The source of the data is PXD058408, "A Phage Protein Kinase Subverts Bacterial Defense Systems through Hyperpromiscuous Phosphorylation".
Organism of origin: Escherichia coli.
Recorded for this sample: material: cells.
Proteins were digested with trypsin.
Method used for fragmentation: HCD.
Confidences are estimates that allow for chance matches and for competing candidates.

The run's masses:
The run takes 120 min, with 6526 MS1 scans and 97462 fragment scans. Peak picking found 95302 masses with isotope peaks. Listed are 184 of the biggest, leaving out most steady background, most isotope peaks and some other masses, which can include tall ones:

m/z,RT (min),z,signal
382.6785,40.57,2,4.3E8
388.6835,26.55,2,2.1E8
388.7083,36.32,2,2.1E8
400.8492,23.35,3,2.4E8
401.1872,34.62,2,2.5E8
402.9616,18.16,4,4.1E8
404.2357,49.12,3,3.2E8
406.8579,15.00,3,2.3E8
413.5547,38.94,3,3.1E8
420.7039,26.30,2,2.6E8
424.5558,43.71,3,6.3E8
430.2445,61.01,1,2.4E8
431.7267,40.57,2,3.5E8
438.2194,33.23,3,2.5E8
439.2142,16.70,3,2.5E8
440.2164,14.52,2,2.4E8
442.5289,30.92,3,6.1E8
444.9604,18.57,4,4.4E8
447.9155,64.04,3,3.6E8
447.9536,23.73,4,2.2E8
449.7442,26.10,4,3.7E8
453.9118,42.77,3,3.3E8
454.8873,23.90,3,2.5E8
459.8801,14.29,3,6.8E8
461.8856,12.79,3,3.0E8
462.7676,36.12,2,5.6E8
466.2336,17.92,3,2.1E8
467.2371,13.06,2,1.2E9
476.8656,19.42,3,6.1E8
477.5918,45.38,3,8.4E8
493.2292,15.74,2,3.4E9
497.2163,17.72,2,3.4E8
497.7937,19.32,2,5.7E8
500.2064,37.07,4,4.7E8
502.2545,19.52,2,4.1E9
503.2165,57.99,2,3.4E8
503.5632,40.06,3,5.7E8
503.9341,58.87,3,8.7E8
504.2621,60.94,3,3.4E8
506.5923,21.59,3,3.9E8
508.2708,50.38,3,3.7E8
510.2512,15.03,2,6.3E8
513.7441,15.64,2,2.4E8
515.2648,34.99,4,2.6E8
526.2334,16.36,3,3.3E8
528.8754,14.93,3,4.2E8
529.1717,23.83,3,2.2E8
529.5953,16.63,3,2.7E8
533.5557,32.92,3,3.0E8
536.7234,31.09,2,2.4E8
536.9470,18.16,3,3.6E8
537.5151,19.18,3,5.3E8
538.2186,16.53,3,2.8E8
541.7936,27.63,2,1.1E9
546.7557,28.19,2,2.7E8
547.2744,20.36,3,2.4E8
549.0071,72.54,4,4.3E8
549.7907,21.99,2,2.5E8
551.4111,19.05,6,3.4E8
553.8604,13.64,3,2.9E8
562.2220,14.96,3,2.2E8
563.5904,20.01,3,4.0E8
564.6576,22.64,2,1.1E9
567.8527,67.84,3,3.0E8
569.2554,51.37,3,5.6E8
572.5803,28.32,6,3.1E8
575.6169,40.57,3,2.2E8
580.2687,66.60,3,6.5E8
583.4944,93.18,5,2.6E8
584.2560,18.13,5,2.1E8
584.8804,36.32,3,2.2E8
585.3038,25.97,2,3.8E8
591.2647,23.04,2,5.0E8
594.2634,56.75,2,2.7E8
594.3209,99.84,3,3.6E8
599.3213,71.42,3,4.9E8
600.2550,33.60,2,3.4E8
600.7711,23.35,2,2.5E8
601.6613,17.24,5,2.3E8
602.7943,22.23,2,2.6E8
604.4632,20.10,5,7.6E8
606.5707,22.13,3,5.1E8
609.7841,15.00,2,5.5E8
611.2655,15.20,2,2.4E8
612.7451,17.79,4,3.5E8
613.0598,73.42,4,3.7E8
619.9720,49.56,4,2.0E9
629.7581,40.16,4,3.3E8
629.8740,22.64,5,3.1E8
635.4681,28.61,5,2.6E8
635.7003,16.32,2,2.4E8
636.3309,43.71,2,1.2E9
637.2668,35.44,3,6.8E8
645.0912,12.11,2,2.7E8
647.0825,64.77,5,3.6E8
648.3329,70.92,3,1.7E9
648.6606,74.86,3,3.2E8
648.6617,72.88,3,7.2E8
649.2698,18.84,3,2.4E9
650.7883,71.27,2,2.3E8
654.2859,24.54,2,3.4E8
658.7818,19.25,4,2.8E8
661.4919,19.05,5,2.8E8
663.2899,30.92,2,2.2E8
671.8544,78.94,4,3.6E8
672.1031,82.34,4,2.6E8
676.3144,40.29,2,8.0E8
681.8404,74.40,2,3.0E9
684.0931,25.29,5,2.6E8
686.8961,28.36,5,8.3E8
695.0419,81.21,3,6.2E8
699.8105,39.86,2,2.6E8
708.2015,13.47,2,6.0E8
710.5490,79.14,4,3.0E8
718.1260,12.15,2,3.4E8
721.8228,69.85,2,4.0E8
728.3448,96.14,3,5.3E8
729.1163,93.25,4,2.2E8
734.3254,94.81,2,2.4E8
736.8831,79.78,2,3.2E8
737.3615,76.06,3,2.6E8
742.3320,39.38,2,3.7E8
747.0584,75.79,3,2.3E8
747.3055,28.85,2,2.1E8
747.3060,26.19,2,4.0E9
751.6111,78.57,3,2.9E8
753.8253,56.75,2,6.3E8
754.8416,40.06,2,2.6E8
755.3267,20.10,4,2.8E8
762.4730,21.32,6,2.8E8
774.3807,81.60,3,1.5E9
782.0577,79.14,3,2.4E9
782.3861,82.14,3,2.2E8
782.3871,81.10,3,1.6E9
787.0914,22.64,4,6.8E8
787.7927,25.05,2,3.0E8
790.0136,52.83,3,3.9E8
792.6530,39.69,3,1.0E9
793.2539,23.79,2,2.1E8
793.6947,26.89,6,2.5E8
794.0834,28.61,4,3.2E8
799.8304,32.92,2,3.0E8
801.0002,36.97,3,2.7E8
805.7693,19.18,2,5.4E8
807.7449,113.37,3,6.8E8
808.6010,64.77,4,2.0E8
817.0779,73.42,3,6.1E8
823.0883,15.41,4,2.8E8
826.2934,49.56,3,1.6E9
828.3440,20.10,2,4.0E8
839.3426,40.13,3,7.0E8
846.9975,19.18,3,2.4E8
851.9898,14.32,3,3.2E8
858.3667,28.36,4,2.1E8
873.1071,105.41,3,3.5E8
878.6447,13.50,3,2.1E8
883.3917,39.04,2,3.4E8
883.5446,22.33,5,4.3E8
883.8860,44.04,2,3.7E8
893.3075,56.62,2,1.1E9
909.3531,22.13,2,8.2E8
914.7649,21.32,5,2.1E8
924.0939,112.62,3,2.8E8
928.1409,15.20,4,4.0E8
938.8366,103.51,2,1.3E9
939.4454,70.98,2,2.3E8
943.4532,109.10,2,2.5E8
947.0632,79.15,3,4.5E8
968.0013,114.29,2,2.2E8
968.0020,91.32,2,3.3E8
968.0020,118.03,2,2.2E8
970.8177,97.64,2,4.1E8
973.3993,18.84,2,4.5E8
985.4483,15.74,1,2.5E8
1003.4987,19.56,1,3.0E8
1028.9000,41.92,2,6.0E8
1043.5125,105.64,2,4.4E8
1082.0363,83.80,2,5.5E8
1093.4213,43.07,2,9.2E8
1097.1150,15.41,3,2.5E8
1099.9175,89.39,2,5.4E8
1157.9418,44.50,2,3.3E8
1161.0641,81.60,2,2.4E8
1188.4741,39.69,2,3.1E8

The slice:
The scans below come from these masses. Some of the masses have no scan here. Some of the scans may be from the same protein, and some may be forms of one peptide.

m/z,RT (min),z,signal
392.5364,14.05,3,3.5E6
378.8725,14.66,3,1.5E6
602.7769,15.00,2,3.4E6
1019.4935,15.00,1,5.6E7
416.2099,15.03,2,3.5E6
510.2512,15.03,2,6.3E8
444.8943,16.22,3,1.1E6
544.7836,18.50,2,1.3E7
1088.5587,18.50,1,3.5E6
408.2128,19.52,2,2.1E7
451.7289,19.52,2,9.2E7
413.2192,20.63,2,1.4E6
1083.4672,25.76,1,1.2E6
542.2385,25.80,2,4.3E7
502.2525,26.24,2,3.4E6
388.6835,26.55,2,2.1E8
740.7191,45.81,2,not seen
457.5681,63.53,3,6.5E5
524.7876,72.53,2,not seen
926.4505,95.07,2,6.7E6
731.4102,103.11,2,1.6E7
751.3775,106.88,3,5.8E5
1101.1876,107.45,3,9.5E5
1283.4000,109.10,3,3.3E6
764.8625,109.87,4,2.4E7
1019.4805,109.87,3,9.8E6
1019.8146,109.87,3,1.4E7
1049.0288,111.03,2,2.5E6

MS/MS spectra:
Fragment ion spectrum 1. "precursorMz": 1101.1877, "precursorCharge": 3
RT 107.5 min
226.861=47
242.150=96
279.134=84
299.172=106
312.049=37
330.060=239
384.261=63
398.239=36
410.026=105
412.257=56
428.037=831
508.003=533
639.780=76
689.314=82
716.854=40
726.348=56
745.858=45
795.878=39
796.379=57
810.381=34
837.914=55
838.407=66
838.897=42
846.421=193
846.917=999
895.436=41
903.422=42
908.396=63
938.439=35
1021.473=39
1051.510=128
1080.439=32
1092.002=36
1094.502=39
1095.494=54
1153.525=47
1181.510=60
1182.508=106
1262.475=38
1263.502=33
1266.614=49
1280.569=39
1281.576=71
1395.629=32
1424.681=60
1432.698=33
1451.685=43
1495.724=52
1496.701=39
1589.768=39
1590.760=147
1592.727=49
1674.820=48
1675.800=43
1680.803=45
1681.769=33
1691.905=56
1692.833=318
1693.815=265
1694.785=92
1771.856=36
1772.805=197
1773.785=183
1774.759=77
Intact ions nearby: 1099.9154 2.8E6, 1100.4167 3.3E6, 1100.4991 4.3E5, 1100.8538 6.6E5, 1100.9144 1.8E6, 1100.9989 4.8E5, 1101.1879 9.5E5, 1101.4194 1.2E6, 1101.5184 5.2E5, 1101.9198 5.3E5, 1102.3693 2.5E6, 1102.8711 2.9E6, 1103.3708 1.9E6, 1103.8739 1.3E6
Peak identities:
- y7, 895.436
- y9 +EE, 1153.525
- y10 +L, 1266.614
- y12 +SA, 1424.681
- y13 +A, 1495.724
- y15 +GQ, 1680.803
- b12++, 639.780
- b13++ +V, 689.314
- b14++ +I, 745.858
- b15++ +E, 810.381
- b16++ +G, 838.897
- b18++ +QA, 938.439
- y27-NH3++, 1451.685
- precursor-H2O+++, 1094.502
What it could be:
- DKHMTADAAAHEVIEGQASALEELDDEYLK as its M+2 isotope: 90%
Source protein: Phosphoenolpyruvate-protein phosphotransferase (ptsI, P08839)

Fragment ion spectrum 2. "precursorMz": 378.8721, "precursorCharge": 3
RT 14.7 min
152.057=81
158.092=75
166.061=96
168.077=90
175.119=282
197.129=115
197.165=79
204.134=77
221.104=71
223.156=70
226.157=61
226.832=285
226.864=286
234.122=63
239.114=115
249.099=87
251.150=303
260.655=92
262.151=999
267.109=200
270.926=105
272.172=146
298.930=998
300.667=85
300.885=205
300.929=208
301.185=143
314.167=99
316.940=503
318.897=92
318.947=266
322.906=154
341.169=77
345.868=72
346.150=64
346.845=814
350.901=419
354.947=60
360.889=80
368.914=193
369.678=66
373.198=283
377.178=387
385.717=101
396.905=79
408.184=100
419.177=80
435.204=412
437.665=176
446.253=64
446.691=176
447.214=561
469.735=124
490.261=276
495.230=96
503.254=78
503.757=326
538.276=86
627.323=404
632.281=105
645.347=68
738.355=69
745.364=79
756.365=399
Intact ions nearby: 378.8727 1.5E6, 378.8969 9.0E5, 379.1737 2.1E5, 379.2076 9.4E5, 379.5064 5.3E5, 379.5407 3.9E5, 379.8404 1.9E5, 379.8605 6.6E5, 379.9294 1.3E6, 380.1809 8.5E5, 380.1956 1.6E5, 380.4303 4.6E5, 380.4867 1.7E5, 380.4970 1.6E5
Peak identities:
- y1 +R, 175.119
- y2 +S, 262.151
- y3 +D, 377.178
- y4 +I, 490.261
- y5 +H, 627.323
- y5++, 314.167
- y6 +E, 756.365
- y7++ +H, 447.214
- y8++ +L, 503.757
- b5, 645.347
- y1-NH3, 158.092
- y6-H2O, 738.355
- y6-H2O++, 369.678
- precursor-NH3+++, 373.198
What it could be:
- KLHEHIDSR: 99%
Source protein: Exu regulon transcriptional regulator (exuR, P0ACL3)

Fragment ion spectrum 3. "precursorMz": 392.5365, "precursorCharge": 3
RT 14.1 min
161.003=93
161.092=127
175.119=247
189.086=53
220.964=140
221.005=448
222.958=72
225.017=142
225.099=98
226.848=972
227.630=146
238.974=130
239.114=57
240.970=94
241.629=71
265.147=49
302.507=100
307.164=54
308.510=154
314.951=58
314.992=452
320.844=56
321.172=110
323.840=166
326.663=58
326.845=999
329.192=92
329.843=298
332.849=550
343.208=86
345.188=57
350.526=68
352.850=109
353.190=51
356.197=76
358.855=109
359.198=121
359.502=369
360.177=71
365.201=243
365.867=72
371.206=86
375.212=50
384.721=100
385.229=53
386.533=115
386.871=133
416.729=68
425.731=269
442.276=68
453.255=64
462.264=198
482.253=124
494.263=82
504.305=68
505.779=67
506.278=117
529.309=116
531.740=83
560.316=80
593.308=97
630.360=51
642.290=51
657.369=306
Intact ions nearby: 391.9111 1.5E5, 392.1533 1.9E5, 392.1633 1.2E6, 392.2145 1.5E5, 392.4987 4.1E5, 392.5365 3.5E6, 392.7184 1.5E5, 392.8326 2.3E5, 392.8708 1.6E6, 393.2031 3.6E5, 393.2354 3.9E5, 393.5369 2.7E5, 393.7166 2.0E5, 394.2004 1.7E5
Peak identities:
- y1 +R, 175.119
- y4 +IM[Oxidation]A, 506.278
- y5 +S, 593.308
- b3 +RTS, 345.188
- b4 +H, 482.253
- b4++, 241.629
- y3-CH4SO, 329.192
- y4-CH4SO, 442.276
- y5-CH4SO, 529.309
- y6-CH4SO, 630.360
- b6-H2O++, 326.663
- precursor-CH4SO+++, 371.206
- precursor-H2O+++, 386.533
- precursor-H2O+++ M+1, 386.871
What it could be:
- RTSHTSIM[Oxidation]AR: 50%
Source protein: Phosphoenolpyruvate-protein phosphotransferase (ptsI, P08839), if the peptide is right

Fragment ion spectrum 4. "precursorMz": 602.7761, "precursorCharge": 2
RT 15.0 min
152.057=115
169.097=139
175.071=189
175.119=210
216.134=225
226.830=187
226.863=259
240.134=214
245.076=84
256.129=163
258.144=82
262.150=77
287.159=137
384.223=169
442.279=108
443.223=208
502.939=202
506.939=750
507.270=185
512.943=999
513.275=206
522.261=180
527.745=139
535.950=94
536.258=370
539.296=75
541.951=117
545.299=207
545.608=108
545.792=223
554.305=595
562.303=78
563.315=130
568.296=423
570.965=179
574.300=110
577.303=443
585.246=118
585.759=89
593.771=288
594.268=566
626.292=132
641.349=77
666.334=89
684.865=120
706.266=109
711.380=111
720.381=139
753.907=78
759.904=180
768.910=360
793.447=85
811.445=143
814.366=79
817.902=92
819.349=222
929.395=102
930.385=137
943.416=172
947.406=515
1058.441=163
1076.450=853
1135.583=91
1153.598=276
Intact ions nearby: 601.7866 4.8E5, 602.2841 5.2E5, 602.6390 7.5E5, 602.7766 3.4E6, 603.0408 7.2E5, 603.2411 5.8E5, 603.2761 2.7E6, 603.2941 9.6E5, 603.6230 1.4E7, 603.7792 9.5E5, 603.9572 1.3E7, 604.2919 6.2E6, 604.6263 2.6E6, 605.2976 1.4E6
Peak identities:
- y6, 706.266
- y7 +L, 819.349
- y8 +Q, 947.406
- y9 +E, 1076.450
- b2 +KE, 258.144
- b7++, 443.223
- b9++ +GE, 536.258
- y2-H2O, 245.076
- y8-H2O, 929.395
- y8-NH3, 930.385
- y9-H2O, 1058.441
- b2-H2O, 240.134
- b9-NH3++, 527.745
- precursor-H2O++, 593.771
- precursor-NH3++, 594.268
- internal QLRD, 513.275
What it could be:
- KEQLRDDGED: 99%

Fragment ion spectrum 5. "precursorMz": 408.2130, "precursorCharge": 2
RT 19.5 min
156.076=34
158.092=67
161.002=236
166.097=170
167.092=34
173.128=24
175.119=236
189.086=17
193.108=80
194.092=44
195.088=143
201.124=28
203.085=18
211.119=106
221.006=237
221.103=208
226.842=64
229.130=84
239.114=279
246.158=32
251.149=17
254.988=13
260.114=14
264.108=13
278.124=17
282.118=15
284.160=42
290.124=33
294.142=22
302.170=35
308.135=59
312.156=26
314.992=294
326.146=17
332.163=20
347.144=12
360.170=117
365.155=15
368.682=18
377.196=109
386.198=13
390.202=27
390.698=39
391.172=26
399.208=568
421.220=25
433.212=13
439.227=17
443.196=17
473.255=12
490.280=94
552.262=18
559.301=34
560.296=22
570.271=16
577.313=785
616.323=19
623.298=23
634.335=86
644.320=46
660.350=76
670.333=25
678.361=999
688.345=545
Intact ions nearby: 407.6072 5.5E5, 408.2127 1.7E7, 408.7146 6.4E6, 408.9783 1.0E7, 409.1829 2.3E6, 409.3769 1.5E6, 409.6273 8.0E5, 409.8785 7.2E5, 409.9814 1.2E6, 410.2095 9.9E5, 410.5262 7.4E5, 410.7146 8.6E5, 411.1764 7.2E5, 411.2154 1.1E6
Peak identities:
- y1 +R, 175.119
- y2 +A, 246.158
- y3 +M, 377.196
- y4 +I, 490.280
- y5 +S, 577.313
- y6 +T, 678.361
- b2 +HT, 239.114
- b3 +S, 326.146
- b4 +I, 439.227
- b5 +M, 570.271
- y1-NH3, 158.092
- y2-NH3, 229.130
- y3-NH3, 360.170
- y4-NH3, 473.255
- y5-H2O, 559.301
- y6-H2O, 660.350
- b2-H2O, 221.103
- b3-H2O, 308.135
- b4-H2O, 421.220
- b5-H2O, 552.262
- b6-H2O, 623.298
- b6-H2O++, 312.156
- a2, 211.119
- precursor-H2O++, 399.208
- internal SI-CO, 173.128
- internal TS, 189.086
- internal SI, 201.124
- internal MA, 203.085
- internal TSI-H2O, 284.160
- internal TSI, 302.170
- internal SIM, 332.163
- internal TSIM, 433.212
What it could be:
- HTSIMAR: 99%
Source protein: Phosphoenolpyruvate-protein phosphotransferase (ptsI, P08839)

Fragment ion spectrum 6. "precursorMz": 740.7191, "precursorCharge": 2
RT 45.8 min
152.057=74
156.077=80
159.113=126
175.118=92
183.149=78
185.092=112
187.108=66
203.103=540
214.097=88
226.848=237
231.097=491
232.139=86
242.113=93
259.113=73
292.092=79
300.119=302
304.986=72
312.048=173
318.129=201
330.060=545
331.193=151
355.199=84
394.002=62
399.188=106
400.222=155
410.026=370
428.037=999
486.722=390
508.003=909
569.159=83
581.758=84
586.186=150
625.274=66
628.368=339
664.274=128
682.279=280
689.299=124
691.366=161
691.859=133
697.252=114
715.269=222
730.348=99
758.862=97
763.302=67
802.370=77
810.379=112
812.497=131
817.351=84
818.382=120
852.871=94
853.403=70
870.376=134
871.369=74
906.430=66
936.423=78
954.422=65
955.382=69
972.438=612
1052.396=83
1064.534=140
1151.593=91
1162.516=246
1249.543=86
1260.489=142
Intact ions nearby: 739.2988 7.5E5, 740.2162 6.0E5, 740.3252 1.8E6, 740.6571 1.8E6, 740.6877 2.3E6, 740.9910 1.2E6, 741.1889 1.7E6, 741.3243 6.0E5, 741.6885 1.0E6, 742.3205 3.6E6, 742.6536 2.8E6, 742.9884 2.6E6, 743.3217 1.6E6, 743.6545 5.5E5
Peak identities: nothing assigned
What it could be: unidentified

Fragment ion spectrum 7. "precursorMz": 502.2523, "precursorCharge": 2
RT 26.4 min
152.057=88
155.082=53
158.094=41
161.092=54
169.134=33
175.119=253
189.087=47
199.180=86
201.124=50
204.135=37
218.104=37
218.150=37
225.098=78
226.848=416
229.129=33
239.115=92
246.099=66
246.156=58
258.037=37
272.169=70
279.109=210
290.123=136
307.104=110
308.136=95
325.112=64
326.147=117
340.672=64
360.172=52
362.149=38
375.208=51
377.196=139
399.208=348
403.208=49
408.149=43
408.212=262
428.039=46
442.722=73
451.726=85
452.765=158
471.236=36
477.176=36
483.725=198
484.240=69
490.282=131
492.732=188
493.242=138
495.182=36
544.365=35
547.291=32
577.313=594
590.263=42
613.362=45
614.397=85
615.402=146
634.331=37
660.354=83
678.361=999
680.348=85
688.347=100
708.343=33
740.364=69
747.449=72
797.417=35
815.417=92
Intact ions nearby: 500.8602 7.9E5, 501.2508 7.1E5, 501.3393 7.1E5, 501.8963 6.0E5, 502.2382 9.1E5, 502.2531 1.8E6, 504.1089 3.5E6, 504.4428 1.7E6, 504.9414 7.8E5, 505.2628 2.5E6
Relative to scan 5, the neutral mass is about 188.08 Da heavier. Shared peaks include scan 5's y1, y2, y3, y4, y5 and y6.
Peak identities:
- y1 +R, 175.119
- y2 +A, 246.156
- y3 +M, 377.196
- y4 +I, 490.282
- y5 +S, 577.313
- y6 +T, 678.361
- y7 +H, 815.417
- y7++, 408.212
- y8++ +S, 451.726
- b2 +TS, 189.087
- b3 +H, 326.147
- y1-NH3, 158.094
- y2-NH3, 229.129
- y3-NH3, 360.172
- y6-H2O, 660.354
- y7-H2O, 797.417
- y7-H2O++, 399.208
- y8-H2O++, 442.722
- b3-H2O, 308.136
- a2, 161.092
- precursor-H2O++, 493.242
- internal SI, 201.124
- internal SH, 225.098
- internal HT, 239.115
What it could be:
- TSHTSIMAR: 99%
Source protein: Phosphoenolpyruvate-protein phosphotransferase (ptsI, P08839)

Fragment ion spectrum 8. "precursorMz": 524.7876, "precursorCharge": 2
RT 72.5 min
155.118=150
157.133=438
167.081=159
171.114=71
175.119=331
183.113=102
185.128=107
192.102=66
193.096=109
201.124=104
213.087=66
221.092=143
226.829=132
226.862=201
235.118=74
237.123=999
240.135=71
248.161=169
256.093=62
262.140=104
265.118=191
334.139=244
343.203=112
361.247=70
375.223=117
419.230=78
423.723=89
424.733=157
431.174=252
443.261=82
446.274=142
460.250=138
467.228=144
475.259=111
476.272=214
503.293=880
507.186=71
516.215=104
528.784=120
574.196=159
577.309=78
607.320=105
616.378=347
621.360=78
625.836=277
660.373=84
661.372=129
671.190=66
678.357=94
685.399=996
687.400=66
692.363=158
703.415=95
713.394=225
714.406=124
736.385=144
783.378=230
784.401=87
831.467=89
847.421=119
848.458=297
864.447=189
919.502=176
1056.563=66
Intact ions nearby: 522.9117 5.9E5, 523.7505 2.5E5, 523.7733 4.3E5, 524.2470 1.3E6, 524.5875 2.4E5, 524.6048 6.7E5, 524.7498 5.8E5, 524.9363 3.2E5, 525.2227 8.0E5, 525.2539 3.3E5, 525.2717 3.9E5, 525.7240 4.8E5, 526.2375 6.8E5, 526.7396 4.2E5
Peak identities:
- y2 +DK, 262.140
- y3 +I, 375.223
- y5 +FV, 621.360
- y6 +D, 736.385
- y7 +Q, 864.447
- b2 +AL, 185.128
- y7-NH3, 847.421
- y7-H2O++, 423.723
- a2, 157.133
What it could be:
- ALQDFVIDK: 90%
Source protein: Ribosomal silencing factor RsfS (rsfS, P0AAT6)
Likely interfering peptide: YGTPPHAGLAFGLDR (3+, m/z 524.61): y1 175.119, b2 221.092, y4 460.250, y5 607.320, y6 678.357, y8 848.458, y9 919.502, y10 1056.563

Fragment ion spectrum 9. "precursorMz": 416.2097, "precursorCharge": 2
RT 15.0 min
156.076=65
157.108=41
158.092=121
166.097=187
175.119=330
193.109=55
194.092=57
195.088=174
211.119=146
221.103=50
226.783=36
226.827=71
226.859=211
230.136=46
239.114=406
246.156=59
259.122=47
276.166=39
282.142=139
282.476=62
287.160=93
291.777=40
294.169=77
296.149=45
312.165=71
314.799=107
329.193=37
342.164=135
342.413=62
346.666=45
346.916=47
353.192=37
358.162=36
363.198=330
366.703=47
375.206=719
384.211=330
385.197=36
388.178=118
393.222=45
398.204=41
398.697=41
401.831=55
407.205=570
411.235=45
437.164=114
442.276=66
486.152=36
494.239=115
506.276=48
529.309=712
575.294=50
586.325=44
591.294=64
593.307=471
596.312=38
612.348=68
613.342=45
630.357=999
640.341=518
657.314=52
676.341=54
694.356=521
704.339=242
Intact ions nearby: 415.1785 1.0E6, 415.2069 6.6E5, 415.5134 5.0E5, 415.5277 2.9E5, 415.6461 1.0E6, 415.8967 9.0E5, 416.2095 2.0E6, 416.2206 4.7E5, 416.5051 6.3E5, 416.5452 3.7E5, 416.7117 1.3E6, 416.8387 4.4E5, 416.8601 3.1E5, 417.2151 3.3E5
Against scan 5, the neutral mass is about 15.99 Da heavier. The peaks in common include scan 5's b2, y1 and y2. Shifted by that mass: that scan's y4 to 506.276, y5 to 593.307, y6 to 694.356.
Peak identities:
- y1 +R, 175.119
- y2 +A, 246.156
- y4 +IM[Oxidation], 506.276
- y5 +S, 593.307
- y6 +T, 694.356
- b2 +HT, 239.114
- y1-H2O, 157.108
- y1-NH3, 158.092
- y3-CH4SO, 329.193
- y4-CH4SO, 442.276
- y5-CH4SO, 529.309
- y5-H2O, 575.294
- y6-CH4SO, 630.357
- y6-H2O, 676.341
- b2-H2O, 221.103
- a2, 211.119
- precursor-CH4SO++, 384.211
- precursor-H2O++, 407.205
What it could be:
- HTSIM[Oxidation]AR: 99%
Source protein: Phosphoenolpyruvate-protein phosphotransferase (ptsI, P08839)

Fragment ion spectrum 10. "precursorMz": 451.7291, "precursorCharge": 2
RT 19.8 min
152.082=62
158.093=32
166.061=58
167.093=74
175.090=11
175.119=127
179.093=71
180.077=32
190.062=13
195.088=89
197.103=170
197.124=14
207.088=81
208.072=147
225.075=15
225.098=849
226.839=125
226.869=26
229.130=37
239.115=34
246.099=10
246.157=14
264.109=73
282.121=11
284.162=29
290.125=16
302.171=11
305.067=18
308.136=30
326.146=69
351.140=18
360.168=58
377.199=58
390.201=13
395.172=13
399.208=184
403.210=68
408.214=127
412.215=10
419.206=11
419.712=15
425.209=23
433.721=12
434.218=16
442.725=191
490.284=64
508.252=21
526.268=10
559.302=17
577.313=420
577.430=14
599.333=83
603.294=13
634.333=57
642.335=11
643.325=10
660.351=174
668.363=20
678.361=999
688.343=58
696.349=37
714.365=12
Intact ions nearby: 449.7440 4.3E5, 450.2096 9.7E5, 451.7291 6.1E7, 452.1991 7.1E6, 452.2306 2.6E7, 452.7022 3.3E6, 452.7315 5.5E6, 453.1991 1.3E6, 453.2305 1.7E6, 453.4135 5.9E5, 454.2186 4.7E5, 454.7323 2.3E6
Against scan 5, the neutral mass is about 87.03 Da heavier. The two peak together, so the shorter may have broken off the longer in the ion source. Shared peaks include scan 5's y1, y2, y3, y4, y5 and y6. Shifted by that mass: that scan's b2 to 326.146 (b3 here), b4 to 526.268 (b5 here).
Peak identities:
- y1 +R, 175.119
- y2 +A, 246.157
- y3 +M, 377.199
- y4 +I, 490.284
- y5 +S, 577.313
- y6 +T, 678.361
- y7++ +H, 408.214
- b2 +SH, 225.098
- b3 +T, 326.146
- b5 +SI, 526.268
- y1-NH3, 158.093
- y2-NH3, 229.130
- y3-NH3, 360.168
- y5-H2O, 559.302
- y6-H2O, 660.351
- y7-H2O++, 399.208
- b2-H2O, 207.088
- b3-H2O, 308.136
- b4-H2O, 395.172
- b5-H2O, 508.252
- a2, 197.103
- precursor-H2O++, 442.725
- internal HT, 239.115
- internal TSI-H2O, 284.162
- internal TSI, 302.171
What it could be:
- SHTSIMAR: 99%
Source protein: Phosphoenolpyruvate-protein phosphotransferase (ptsI, P08839)

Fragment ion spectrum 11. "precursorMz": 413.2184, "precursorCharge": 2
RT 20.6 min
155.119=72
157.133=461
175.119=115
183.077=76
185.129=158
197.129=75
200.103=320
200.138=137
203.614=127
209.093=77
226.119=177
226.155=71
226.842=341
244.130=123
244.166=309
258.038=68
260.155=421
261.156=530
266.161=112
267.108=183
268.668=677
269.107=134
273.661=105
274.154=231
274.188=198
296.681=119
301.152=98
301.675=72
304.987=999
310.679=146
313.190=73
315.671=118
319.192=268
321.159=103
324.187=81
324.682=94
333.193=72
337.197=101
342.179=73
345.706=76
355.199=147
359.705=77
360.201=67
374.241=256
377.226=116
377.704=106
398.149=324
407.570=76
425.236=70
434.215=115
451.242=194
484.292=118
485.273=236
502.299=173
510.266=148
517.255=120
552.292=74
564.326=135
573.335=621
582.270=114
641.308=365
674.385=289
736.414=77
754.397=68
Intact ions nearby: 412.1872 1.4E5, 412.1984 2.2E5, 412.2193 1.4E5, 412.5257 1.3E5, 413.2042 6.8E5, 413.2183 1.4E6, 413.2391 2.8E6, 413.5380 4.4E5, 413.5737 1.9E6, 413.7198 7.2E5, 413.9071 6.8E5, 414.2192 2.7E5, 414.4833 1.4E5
Peak identities:
- y2 +PK, 244.166
- y4 +HE, 510.266
- y5 +M, 641.308
- y5++, 321.159
- y6 +L, 754.397
- y6++, 377.704
- b2 +AL, 185.129
- b5 +MHE, 582.270
- y2-H2O, 226.155
- y3-H2O, 355.199
- a2, 157.133
What it could be:
- ALMHEPK: 95%
Source protein: Uncharacterized ABC transporter ATP-binding protein YadG (yadG, P36879)
Likely interfering peptide: HKANLTAQINK (3+, m/z 413.24): y2 261.156, b2 266.161, b3 337.197, y3 374.241, b4 451.242, y4 502.299, b5 564.326, y5 573.335, y6 674.385, b7 736.414

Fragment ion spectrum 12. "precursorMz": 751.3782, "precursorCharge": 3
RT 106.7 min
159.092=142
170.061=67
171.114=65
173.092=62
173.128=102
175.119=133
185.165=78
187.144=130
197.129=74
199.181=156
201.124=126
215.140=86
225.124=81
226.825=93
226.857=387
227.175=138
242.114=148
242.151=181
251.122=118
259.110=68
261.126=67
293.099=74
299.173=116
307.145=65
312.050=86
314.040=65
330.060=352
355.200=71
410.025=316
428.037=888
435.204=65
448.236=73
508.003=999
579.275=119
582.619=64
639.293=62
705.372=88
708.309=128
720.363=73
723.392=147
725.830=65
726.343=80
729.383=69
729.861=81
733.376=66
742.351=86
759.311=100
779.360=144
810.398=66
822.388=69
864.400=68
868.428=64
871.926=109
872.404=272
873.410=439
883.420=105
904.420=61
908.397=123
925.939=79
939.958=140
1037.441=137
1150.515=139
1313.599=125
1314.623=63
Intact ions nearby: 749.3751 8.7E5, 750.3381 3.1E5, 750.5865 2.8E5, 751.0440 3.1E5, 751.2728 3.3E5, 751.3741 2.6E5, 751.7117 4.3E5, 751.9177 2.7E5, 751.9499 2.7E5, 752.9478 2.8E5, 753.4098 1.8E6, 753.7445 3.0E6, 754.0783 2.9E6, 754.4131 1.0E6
Peak identities:
- y1 +R, 175.119
- y3 +LC[Carbamidomethyl], 448.236
- y4 +M, 579.275
- y5 +E, 708.309
- y6 +A, 779.360
- y7 +E, 908.397
- y8 +E, 1037.441
- y9 +L, 1150.515
- y10 +Y, 1313.599
- y11++ +H, 725.830
- y14++ +LTT, 883.420
- y15++ +I, 939.958
- b3-H2O, 242.114
- b4-H2O, 355.200
What it could be:
- GTTIILTTHYLEEAEMLC[Carbamidomethyl]R as its M+1 isotope: 99%
Source protein: Uncharacterized ABC transporter ATP-binding protein YadG (yadG, P36879)

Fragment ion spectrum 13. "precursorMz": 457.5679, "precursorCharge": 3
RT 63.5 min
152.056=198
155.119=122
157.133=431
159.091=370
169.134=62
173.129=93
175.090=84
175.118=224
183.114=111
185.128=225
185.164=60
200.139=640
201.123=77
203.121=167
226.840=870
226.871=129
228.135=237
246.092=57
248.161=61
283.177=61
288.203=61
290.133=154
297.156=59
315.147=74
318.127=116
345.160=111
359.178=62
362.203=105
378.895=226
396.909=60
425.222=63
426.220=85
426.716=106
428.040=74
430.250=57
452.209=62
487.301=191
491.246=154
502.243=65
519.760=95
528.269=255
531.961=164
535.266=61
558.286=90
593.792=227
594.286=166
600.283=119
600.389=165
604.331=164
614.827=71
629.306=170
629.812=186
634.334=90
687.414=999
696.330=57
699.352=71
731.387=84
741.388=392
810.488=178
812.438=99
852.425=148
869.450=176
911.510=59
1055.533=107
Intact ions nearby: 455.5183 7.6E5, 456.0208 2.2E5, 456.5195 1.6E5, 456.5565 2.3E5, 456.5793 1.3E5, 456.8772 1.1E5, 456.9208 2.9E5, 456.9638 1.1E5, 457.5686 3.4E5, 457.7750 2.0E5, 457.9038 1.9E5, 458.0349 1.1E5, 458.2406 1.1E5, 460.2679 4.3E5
Peak identities:
- y2 +TK, 248.161
- y3 +N, 362.203
- y4 +E, 491.246
- y5 +L, 604.331
- y6 +H, 741.388
- y7 +Q, 869.450
- y8 +W, 1055.533
- y8++, 528.269
- y9++ +M, 593.792
- y10++ +A, 629.306
- b2 +LA, 185.128
- b4 +MW, 502.243
- y7-NH3, 852.425
- y7-H2O++, 426.220
- y7-NH3++, 426.716
- y8-NH3++, 519.760
- a2, 157.133
- Imm-W, 159.091
- y10++ M+1, 629.812
What it could be:
- LAMWQHLENTK: 99%
Source protein: Exu regulon transcriptional regulator (exuR, P0ACL3)

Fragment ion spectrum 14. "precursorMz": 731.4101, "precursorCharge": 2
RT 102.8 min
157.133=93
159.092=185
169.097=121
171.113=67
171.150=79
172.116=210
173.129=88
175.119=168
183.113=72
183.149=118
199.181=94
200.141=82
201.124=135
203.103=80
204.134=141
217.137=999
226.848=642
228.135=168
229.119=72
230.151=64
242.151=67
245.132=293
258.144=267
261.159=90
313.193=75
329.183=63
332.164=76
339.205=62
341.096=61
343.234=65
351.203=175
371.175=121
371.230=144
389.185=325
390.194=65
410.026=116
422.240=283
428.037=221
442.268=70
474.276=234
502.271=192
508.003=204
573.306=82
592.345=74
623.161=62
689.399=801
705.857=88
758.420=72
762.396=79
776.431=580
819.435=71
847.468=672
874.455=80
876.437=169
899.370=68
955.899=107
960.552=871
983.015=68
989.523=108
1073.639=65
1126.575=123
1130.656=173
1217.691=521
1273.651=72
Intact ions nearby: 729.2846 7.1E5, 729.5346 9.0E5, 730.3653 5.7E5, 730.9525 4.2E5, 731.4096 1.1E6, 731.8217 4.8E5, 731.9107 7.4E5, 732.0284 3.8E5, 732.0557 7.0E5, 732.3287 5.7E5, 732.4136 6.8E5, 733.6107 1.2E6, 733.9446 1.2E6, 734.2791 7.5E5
Peak identities:
- y2 +GK, 204.134
- y3 +F, 351.203
- y4 +A, 422.240
- y6 +GI, 592.345
- y7 +P, 689.399
- y8 +S, 776.431
- y9 +A, 847.468
- y10 +L, 960.552
- y11 +I, 1073.639
- y12 +G, 1130.656
- y13 +S, 1217.691
- b2 +MI, 245.132
- b3 +S, 332.164
- b4 +G, 389.185
- b5 +I, 502.271
- y8-H2O, 758.420
- b4-H2O, 371.175
- a2, 217.137
- a5, 474.276
- internal GI, 171.113
- internal IS-CO, 173.129
- internal IS-H2O, 183.113
- internal IS, 201.124
- internal GIA, 242.151
- internal ISG, 258.144
- internal PGIA, 339.205
- internal ISGI, 371.230
What it could be:
- MISGILASPGIAFGK: 99%
Source protein: Phosphoenolpyruvate-protein phosphotransferase (ptsI, P08839)

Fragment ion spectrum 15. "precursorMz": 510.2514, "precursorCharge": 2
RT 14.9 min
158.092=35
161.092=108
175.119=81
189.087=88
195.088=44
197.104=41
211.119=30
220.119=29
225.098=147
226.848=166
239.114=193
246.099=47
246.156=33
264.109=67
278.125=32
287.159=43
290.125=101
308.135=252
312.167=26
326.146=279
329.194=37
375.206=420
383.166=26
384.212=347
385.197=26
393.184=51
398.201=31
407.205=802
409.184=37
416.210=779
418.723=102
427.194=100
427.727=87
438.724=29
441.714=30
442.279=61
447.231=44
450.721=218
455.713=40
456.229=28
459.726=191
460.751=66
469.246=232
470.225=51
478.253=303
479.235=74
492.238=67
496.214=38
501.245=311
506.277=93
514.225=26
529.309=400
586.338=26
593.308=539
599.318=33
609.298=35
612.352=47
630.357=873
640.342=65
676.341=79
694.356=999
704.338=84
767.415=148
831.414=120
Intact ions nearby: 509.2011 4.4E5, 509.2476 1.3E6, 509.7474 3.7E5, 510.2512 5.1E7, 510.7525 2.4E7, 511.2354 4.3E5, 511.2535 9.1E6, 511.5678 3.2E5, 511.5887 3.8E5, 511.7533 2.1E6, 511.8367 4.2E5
Relative to scan 7, this peptide measures about 16.00 Da heavier. Shared peaks include scan 7's b2, b3, y1 and y2. Shifted by that mass, divided by the ion's charge: that scan's y4 to 506.277, y5 to 593.308, y6 to 694.356, y7 to 831.414, y7++ to 416.210.
Peak identities:
- y1 +R, 175.119
- y2 +A, 246.156
- y4 +IM[Oxidation], 506.277
- y5 +S, 593.308
- y6 +T, 694.356
- y7 +H, 831.414
- y7++, 416.210
- y8++ +S, 459.726
- b2 +TS, 189.087
- b3 +H, 326.146
- b4 +T, 427.194
- b5 +S, 514.225
- y1-NH3, 158.092
- y3-CH4SO, 329.194
- y4-CH4SO, 442.279
- y5-CH4SO, 529.309
- y6-CH4SO, 630.357
- y6-H2O, 676.341
- y7-CH4SO, 767.415
- y7-CH4SO++, 384.212
- y7-H2O++, 407.205
- y8-CH4SO++, 427.727
- y8-H2O++, 450.721
- b3-H2O, 308.135
- b4-H2O, 409.184
- b5-H2O, 496.214
- b6-H2O, 609.298
- a2, 161.092
- precursor-CH4SO++, 478.253
- precursor-H2O++, 501.245
- internal SH-CO, 197.104
- internal HT-CO, 211.119
- internal SH, 225.098
- internal HT, 239.114
What it could be:
- TSHTSIM[Oxidation]AR: 99%
Source protein: Phosphoenolpyruvate-protein phosphotransferase (ptsI, P08839)

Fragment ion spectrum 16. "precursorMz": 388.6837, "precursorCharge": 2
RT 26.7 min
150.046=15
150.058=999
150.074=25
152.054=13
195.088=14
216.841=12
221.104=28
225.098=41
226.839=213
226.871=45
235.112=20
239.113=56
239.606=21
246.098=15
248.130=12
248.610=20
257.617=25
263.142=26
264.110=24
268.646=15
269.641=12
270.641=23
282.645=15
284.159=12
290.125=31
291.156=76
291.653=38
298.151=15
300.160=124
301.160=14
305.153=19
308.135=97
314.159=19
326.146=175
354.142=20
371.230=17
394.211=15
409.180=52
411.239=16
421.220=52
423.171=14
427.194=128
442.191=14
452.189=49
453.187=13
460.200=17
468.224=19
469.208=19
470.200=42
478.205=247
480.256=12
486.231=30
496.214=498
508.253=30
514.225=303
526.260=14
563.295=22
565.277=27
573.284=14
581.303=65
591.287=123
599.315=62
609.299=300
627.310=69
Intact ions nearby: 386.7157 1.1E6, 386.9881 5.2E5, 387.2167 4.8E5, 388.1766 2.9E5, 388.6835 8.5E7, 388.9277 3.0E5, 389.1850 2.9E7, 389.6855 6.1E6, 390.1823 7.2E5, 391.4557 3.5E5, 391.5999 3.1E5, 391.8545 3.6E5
Compared with scan 7, the neutral mass is about 227.14 Da lighter. Recurring here: that scan's b3. Shifted by that mass: that scan's y3 to 150.058 (y1 here), y4 to 263.142 (y2 here).
Peak identities:
- y1 +M, 150.058
- y2 +I, 263.142
- b3 +TSH, 326.146
- b4 +T, 427.194
- b5 +S, 514.225
- b5++, 257.617
- b6 +I, 627.310
- b6++, 314.159
- b3-H2O, 308.135
- b4-H2O, 409.180
- b5-H2O, 496.214
- b5-H2O++, 248.610
- b6-H2O, 609.299
- b6-H2O++, 305.153
- a3, 298.151
- a5, 486.231
- a6, 599.315
- internal HT-H2O, 221.104
- internal SH, 225.098
- internal HT, 239.113
What it could be:
- TSHTSIM: 80%
Source protein: Phosphoenolpyruvate-protein phosphotransferase (ptsI, P08839), if the peptide is right

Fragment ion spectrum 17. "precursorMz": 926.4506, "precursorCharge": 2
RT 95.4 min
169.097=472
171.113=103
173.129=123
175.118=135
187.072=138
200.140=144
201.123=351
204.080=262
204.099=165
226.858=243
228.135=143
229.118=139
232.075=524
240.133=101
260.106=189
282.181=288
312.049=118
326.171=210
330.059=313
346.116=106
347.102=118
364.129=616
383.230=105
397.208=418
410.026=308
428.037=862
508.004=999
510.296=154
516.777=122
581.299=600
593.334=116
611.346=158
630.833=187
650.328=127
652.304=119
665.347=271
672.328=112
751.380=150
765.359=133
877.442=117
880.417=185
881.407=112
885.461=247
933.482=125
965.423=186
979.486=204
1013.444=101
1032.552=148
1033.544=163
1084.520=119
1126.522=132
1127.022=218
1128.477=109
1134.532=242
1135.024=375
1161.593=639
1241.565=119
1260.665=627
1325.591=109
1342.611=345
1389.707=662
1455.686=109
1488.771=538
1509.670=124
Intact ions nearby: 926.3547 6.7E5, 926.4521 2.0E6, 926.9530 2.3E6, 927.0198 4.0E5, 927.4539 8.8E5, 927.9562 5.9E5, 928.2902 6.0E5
Peak identities:
- y2 +AN, 204.099
- y3 +C[Carbamidomethyl], 364.129
- y9, 1013.444
- y10 +D, 1128.477
- y11 +L, 1241.565
- y12 +T, 1342.611
- y13 +I, 1455.686
- b2 +DL, 229.118
- b3 +P, 326.171
- b4 +A, 397.208
- b5 +I, 510.296
- b6 +T, 611.346
- b10, 1033.544
- b11 +Q, 1161.593
- b11++, 581.299
- b12 +V, 1260.665
- b12++, 630.833
- b13 +E, 1389.707
- b14 +V, 1488.771
- y2-NH3, 187.072
- y3-H2O, 346.116
- y3-NH3, 347.102
- y12-NH3, 1325.591
- b6-H2O, 593.334
- a2, 201.123
- internal PA, 169.097
- internal QV-CO, 200.140
- internal C[Carbamidomethyl]A-CO, 204.080
- internal QV, 228.135
- internal C[Carbamidomethyl]A, 232.075
- internal VC[Carbamidomethyl], 260.106
- internal LPA, 282.181
- internal PAIT, 383.230
What it could be:
- DLPAITLDGHQVEVC[Carbamidomethyl]AN: 99%
Source protein: Phosphoenolpyruvate-protein phosphotransferase (ptsI, P08839)

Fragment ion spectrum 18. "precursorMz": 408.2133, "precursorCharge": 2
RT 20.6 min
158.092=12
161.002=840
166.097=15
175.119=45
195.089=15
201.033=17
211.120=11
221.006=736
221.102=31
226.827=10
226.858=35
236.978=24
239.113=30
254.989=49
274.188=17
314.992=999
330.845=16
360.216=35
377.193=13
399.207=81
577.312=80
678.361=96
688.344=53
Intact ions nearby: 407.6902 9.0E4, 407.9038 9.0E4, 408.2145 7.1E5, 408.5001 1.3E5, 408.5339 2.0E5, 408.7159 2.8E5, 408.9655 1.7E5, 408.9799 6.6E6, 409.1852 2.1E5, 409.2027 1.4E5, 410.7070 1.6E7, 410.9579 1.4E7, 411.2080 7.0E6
Same precursor as scan 5. The peaks in common include that scan's b2, y1, y3, y5 and y6.
Peak identities:
- y1 +R, 175.119
- y3 +MA, 377.193
- y5 +SI, 577.312
- y6 +T, 678.361
- b2 +HT, 239.113
- y1-NH3, 158.092
- b2-H2O, 221.102
- a2, 211.120
- precursor-H2O++, 399.207
What it could be:
- HTSIMAR: 75%
Source protein: Phosphoenolpyruvate-protein phosphotransferase (ptsI, P08839), if the peptide is right

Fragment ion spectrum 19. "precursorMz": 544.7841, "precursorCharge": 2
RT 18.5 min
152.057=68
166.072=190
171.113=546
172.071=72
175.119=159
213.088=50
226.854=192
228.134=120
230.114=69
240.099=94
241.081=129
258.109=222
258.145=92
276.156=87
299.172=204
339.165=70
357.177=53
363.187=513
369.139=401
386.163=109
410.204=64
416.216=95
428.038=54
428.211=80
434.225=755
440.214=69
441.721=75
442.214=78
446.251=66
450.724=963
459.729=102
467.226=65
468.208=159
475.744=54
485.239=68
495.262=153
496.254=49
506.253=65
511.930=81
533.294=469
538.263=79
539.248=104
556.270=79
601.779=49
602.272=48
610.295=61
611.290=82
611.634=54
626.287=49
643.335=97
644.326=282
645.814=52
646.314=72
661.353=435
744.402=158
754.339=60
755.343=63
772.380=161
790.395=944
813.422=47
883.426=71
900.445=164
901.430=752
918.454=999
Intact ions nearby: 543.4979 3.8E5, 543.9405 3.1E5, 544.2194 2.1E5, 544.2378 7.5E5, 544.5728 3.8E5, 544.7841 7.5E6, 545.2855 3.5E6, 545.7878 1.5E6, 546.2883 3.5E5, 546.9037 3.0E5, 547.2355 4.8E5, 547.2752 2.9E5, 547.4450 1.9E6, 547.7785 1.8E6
Peak identities:
- y2 +EK, 276.156
- y3 +S, 363.187
- y4 +A, 434.225
- y5 +V, 533.294
- y6 +Q, 661.353
- y7 +E, 790.395
- y8 +Q, 918.454
- y8++, 459.729
- b2 +AV, 171.113
- b3 +Q, 299.172
- b4 +E, 428.211
- b5 +Q, 556.270
- y2-H2O, 258.145
- y4-H2O, 416.216
- y6-H2O, 643.335
- y6-NH3, 644.326
- y7-H2O, 772.380
- y8-H2O, 900.445
- y8-NH3, 901.430
- y8-H2O++, 450.724
- b4-H2O, 410.204
- b5-H2O, 538.263
- b5-NH3, 539.248
- internal VQ, 228.134
- internal QE-CO, 230.114
- internal QE-H2O, 240.099
- internal QE, 258.109
- internal VQE-H2O, 339.165
- internal VQE, 357.177
- internal VQEQ, 485.239
What it could be:
- AVQEQVASEK: 99%
Source protein: Phosphoenolpyruvate-protein phosphotransferase (ptsI, P08839)

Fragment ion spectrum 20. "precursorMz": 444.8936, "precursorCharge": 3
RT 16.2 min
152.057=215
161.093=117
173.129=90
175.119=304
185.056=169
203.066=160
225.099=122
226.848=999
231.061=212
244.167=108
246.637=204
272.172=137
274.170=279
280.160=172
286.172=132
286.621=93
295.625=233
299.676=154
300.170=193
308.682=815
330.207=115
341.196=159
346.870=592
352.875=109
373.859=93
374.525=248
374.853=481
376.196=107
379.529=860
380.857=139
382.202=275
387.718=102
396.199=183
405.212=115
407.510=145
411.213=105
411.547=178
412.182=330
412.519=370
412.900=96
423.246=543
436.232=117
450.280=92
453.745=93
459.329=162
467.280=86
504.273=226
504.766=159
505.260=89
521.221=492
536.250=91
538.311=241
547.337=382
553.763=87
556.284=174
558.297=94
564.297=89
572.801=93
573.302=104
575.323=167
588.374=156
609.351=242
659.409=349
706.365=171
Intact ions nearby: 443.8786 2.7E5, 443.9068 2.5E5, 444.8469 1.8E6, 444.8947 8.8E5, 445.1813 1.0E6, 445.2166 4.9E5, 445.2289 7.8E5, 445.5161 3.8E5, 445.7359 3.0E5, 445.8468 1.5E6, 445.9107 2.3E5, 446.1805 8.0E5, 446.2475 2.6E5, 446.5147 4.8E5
Against scan 7, this peptide measures about 329.17 Da heavier. Moved by the same mass, divided by the ion's charge: scan 7's y2 to 575.323 (y5 here), y3 to 706.365 (y6 here), y7++ to 572.801 (y10++ here).
Peak identities:
- y5, 575.323
- y6 +M, 706.365
- y8++ +SI, 453.745
- y9++ +T, 504.273
- y10++ +H, 572.801
- y10+++, 382.202
- y11+++ +S, 411.213
- y5-NH3, 558.297
- a2, 161.093
- y10++ M+1, 573.302
What it could be:
- TSHTSIMARSLE: 75%
Source protein: Phosphoenolpyruvate-protein phosphotransferase (ptsI, P08839), if the peptide is right

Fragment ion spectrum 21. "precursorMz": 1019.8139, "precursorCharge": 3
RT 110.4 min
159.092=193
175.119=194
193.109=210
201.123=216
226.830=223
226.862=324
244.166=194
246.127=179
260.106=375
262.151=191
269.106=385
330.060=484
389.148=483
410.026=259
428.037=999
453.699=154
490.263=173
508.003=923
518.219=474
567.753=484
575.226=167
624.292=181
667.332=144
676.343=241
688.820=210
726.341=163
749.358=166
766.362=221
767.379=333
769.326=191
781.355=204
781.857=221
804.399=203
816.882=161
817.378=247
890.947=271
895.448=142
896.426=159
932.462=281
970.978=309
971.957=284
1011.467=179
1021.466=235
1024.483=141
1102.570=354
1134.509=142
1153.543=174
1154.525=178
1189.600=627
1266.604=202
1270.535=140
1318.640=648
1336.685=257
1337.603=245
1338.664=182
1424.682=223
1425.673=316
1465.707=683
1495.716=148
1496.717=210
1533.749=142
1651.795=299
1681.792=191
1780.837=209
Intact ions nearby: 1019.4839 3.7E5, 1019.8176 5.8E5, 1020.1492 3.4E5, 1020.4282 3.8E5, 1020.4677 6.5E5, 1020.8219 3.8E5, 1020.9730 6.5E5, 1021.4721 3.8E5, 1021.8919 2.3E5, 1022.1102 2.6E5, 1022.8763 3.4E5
Peak identities:
- y5, 667.332
- y7 +LD, 895.448
- y8 +E, 1024.483
- y9 +E, 1153.543
- y10 +L, 1266.604
- y12 +SA, 1424.682
- y13 +A, 1495.716
- b2 +HM, 269.106
- b8, 769.326
- b9++ +H, 453.699
- b10++ +E, 518.219
- b11 +V, 1134.509
- b11++, 567.753
- b12++ +I, 624.292
- b13++ +E, 688.820
- b15++ +GQ, 781.355
- b16++ +A, 816.882
- y16-H2O++, 896.426
- b15++ M+1, 781.857
- b16++ M+1, 817.378
- y13 M+1, 1496.717
What it could be:
- HMTADAAAHEVIEGQASALEELDDEYLK as its M+1 isotope: 90%
Source protein: Phosphoenolpyruvate-protein phosphotransferase (ptsI, P08839)

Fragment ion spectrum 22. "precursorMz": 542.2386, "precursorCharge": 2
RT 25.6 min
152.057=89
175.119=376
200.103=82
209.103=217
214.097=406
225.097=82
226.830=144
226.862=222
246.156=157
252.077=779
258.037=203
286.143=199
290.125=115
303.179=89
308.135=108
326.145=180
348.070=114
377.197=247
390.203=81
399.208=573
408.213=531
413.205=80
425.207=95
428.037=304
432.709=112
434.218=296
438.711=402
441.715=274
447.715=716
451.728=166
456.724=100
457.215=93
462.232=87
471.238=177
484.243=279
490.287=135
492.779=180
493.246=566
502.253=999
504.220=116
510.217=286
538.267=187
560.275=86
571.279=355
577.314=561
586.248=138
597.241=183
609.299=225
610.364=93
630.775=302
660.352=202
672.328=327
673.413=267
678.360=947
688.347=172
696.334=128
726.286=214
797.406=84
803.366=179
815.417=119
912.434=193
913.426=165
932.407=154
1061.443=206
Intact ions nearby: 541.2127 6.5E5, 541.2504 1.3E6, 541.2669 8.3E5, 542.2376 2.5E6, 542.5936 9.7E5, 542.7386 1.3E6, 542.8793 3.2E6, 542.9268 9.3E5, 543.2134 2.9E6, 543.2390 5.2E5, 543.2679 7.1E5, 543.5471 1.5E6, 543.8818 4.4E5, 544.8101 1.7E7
Compared with scan 7, the neutral mass is about 79.97 Da heavier. The peaks in common include scan 7's y1, y2, y3, y5, y6, y7, y7++ and y8++.
Peak identities:
- y1 +R, 175.119
- y2 +A, 246.156
- y3 +M, 377.197
- y5 +SI, 577.314
- y6 +T, 678.360
- y7 +H, 815.417
- y7++, 408.213
- y8++ +S, 451.728
- y6-H2O, 660.352
- y7-H2O, 797.406
- y7-H2O++, 399.208
- b3-H3PO4, 308.135
- b6-H3PO4, 609.299
- precursor-H3PO4++, 493.246
- internal SHT, 326.145
What it could be:
- T[Phospho]SHTSIMAR: 85%
- TS[Phospho]HTSIMAR: 15%
Source protein: Phosphoenolpyruvate-protein phosphotransferase (ptsI, P08839)

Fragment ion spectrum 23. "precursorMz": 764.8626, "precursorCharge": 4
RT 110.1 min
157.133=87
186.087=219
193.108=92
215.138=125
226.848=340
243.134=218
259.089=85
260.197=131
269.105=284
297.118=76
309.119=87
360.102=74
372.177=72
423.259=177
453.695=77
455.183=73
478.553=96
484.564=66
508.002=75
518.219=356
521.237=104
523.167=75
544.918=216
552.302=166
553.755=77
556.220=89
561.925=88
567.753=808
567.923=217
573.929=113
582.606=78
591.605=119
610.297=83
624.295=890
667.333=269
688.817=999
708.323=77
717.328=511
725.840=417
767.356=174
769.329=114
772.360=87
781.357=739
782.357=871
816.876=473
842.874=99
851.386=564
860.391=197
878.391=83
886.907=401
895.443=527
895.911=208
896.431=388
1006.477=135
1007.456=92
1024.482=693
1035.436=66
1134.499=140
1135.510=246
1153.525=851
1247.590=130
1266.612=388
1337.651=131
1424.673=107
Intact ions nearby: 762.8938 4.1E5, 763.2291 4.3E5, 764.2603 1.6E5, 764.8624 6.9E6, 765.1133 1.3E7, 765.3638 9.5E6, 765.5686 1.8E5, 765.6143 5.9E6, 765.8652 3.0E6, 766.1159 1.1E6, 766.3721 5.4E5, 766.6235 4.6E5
Peak identities:
- y2 +LK, 260.197
- y3 +Y, 423.259
- y4 +E, 552.302
- y5 +D, 667.333
- y6 +D, 782.357
- y7 +L, 895.443
- y8 +E, 1024.482
- y9 +E, 1153.525
- y10 +L, 1266.612
- y11 +A, 1337.651
- y12 +S, 1424.673
- y25+++, 896.431
- b2 +HM, 269.105
- b5 +TAD, 556.220
- b8 +AAA, 769.329
- b9++ +H, 453.695
- b10 +E, 1035.436
- b10++, 518.219
- b11 +V, 1134.499
- b11++, 567.753
- b12 +I, 1247.590
- b12++, 624.295
- b13++ +E, 688.817
- b14++ +G, 717.328
- b14+++, 478.553
- b15++ +Q, 781.357
- b15+++, 521.237
- b16++ +A, 816.876
- b16+++, 544.918
- b17++ +S, 860.391
- b17+++, 573.929
- b18++ +A, 895.911
- y8-H2O, 1006.477
- y8-NH3, 1007.456
- y9-H2O, 1135.510
- b14-H2O++, 708.323
- b17-H2O++, 851.386
- b18-H2O++, 886.907
- internal GQ, 186.087
- internal IE-CO, 215.138
- internal IE, 243.134
- internal DDE, 360.102
- internal LEE, 372.177
- internal DDEY, 523.167
What it could be:
- HMTADAAAHEVIEGQASALEELDDEYLK: 99%
Source protein: Phosphoenolpyruvate-protein phosphotransferase (ptsI, P08839)

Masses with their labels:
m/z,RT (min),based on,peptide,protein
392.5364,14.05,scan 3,RTSHTSIM[Oxidation]AR (uncertain),"ptsI, if the peptide is right"
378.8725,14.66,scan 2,KLHEHIDSR,exuR
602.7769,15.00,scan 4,KEQLRDDGED,-
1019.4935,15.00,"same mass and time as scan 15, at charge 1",TSHTSIM[Oxidation]AR,ptsI
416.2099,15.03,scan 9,HTSIM[Oxidation]AR,ptsI
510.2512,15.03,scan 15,TSHTSIM[Oxidation]AR,ptsI
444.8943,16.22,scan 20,TSHTSIMARSLE (uncertain),"ptsI, if the peptide is right"
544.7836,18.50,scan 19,AVQEQVASEK,ptsI
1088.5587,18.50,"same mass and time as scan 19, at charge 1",AVQEQVASEK,ptsI
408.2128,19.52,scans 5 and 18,HTSIMAR,ptsI
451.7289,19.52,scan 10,SHTSIMAR,ptsI
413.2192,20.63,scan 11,ALMHEPK,yadG
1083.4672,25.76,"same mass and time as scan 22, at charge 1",T[Phospho]SHTSIMAR (site uncertain),ptsI
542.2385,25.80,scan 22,T[Phospho]SHTSIMAR (site uncertain),ptsI
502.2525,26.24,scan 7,TSHTSIMAR,ptsI
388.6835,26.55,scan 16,TSHTSIM (uncertain),"ptsI, if the peptide is right"
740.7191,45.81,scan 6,not assigned,-
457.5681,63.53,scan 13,LAMWQHLENTK,exuR
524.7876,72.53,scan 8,ALQDFVIDK,rsfS
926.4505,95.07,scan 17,DLPAITLDGHQVEVC[Carbamidomethyl]AN,ptsI
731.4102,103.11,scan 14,MISGILASPGIAFGK,ptsI
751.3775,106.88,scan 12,GTTIILTTHYLEEAEMLC[Carbamidomethyl]R as its M+1 isotope,yadG
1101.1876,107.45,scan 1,DKHMTADAAAHEVIEGQASALEELDDEYLK as its M+2 isotope,ptsI
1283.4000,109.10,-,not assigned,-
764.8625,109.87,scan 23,HMTADAAAHEVIEGQASALEELDDEYLK,ptsI
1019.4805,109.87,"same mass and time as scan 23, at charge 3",HMTADAAAHEVIEGQASALEELDDEYLK,ptsI
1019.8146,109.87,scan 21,HMTADAAAHEVIEGQASALEELDDEYLK as its M+1 isotope,ptsI
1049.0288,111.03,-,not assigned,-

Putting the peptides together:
- Scans 1, 5, 7, 9, 10, 14, 15, 17, 19, 21, 22 and 23: 8 peptides of Phosphoenolpyruvate-protein phosphotransferase (ptsI, P08839). These scans cover residues 1-15, 95-124, 187-195, 241-250 and 258-274 of its 575 residues. Scans 3, 16, 18 and 20 may belong here too.
- Scans 2 and 13: 2 peptides of Exu regulon transcriptional regulator (exuR, P0ACL3). These scans cover residues 178-186 and 212-222 of its 258 residues.
- Scans 11 and 12: 2 peptides of Uncharacterized ABC transporter ATP-binding protein YadG (yadG, P36879). These scans cover residues 150-156 and 186-204 of its 308 residues.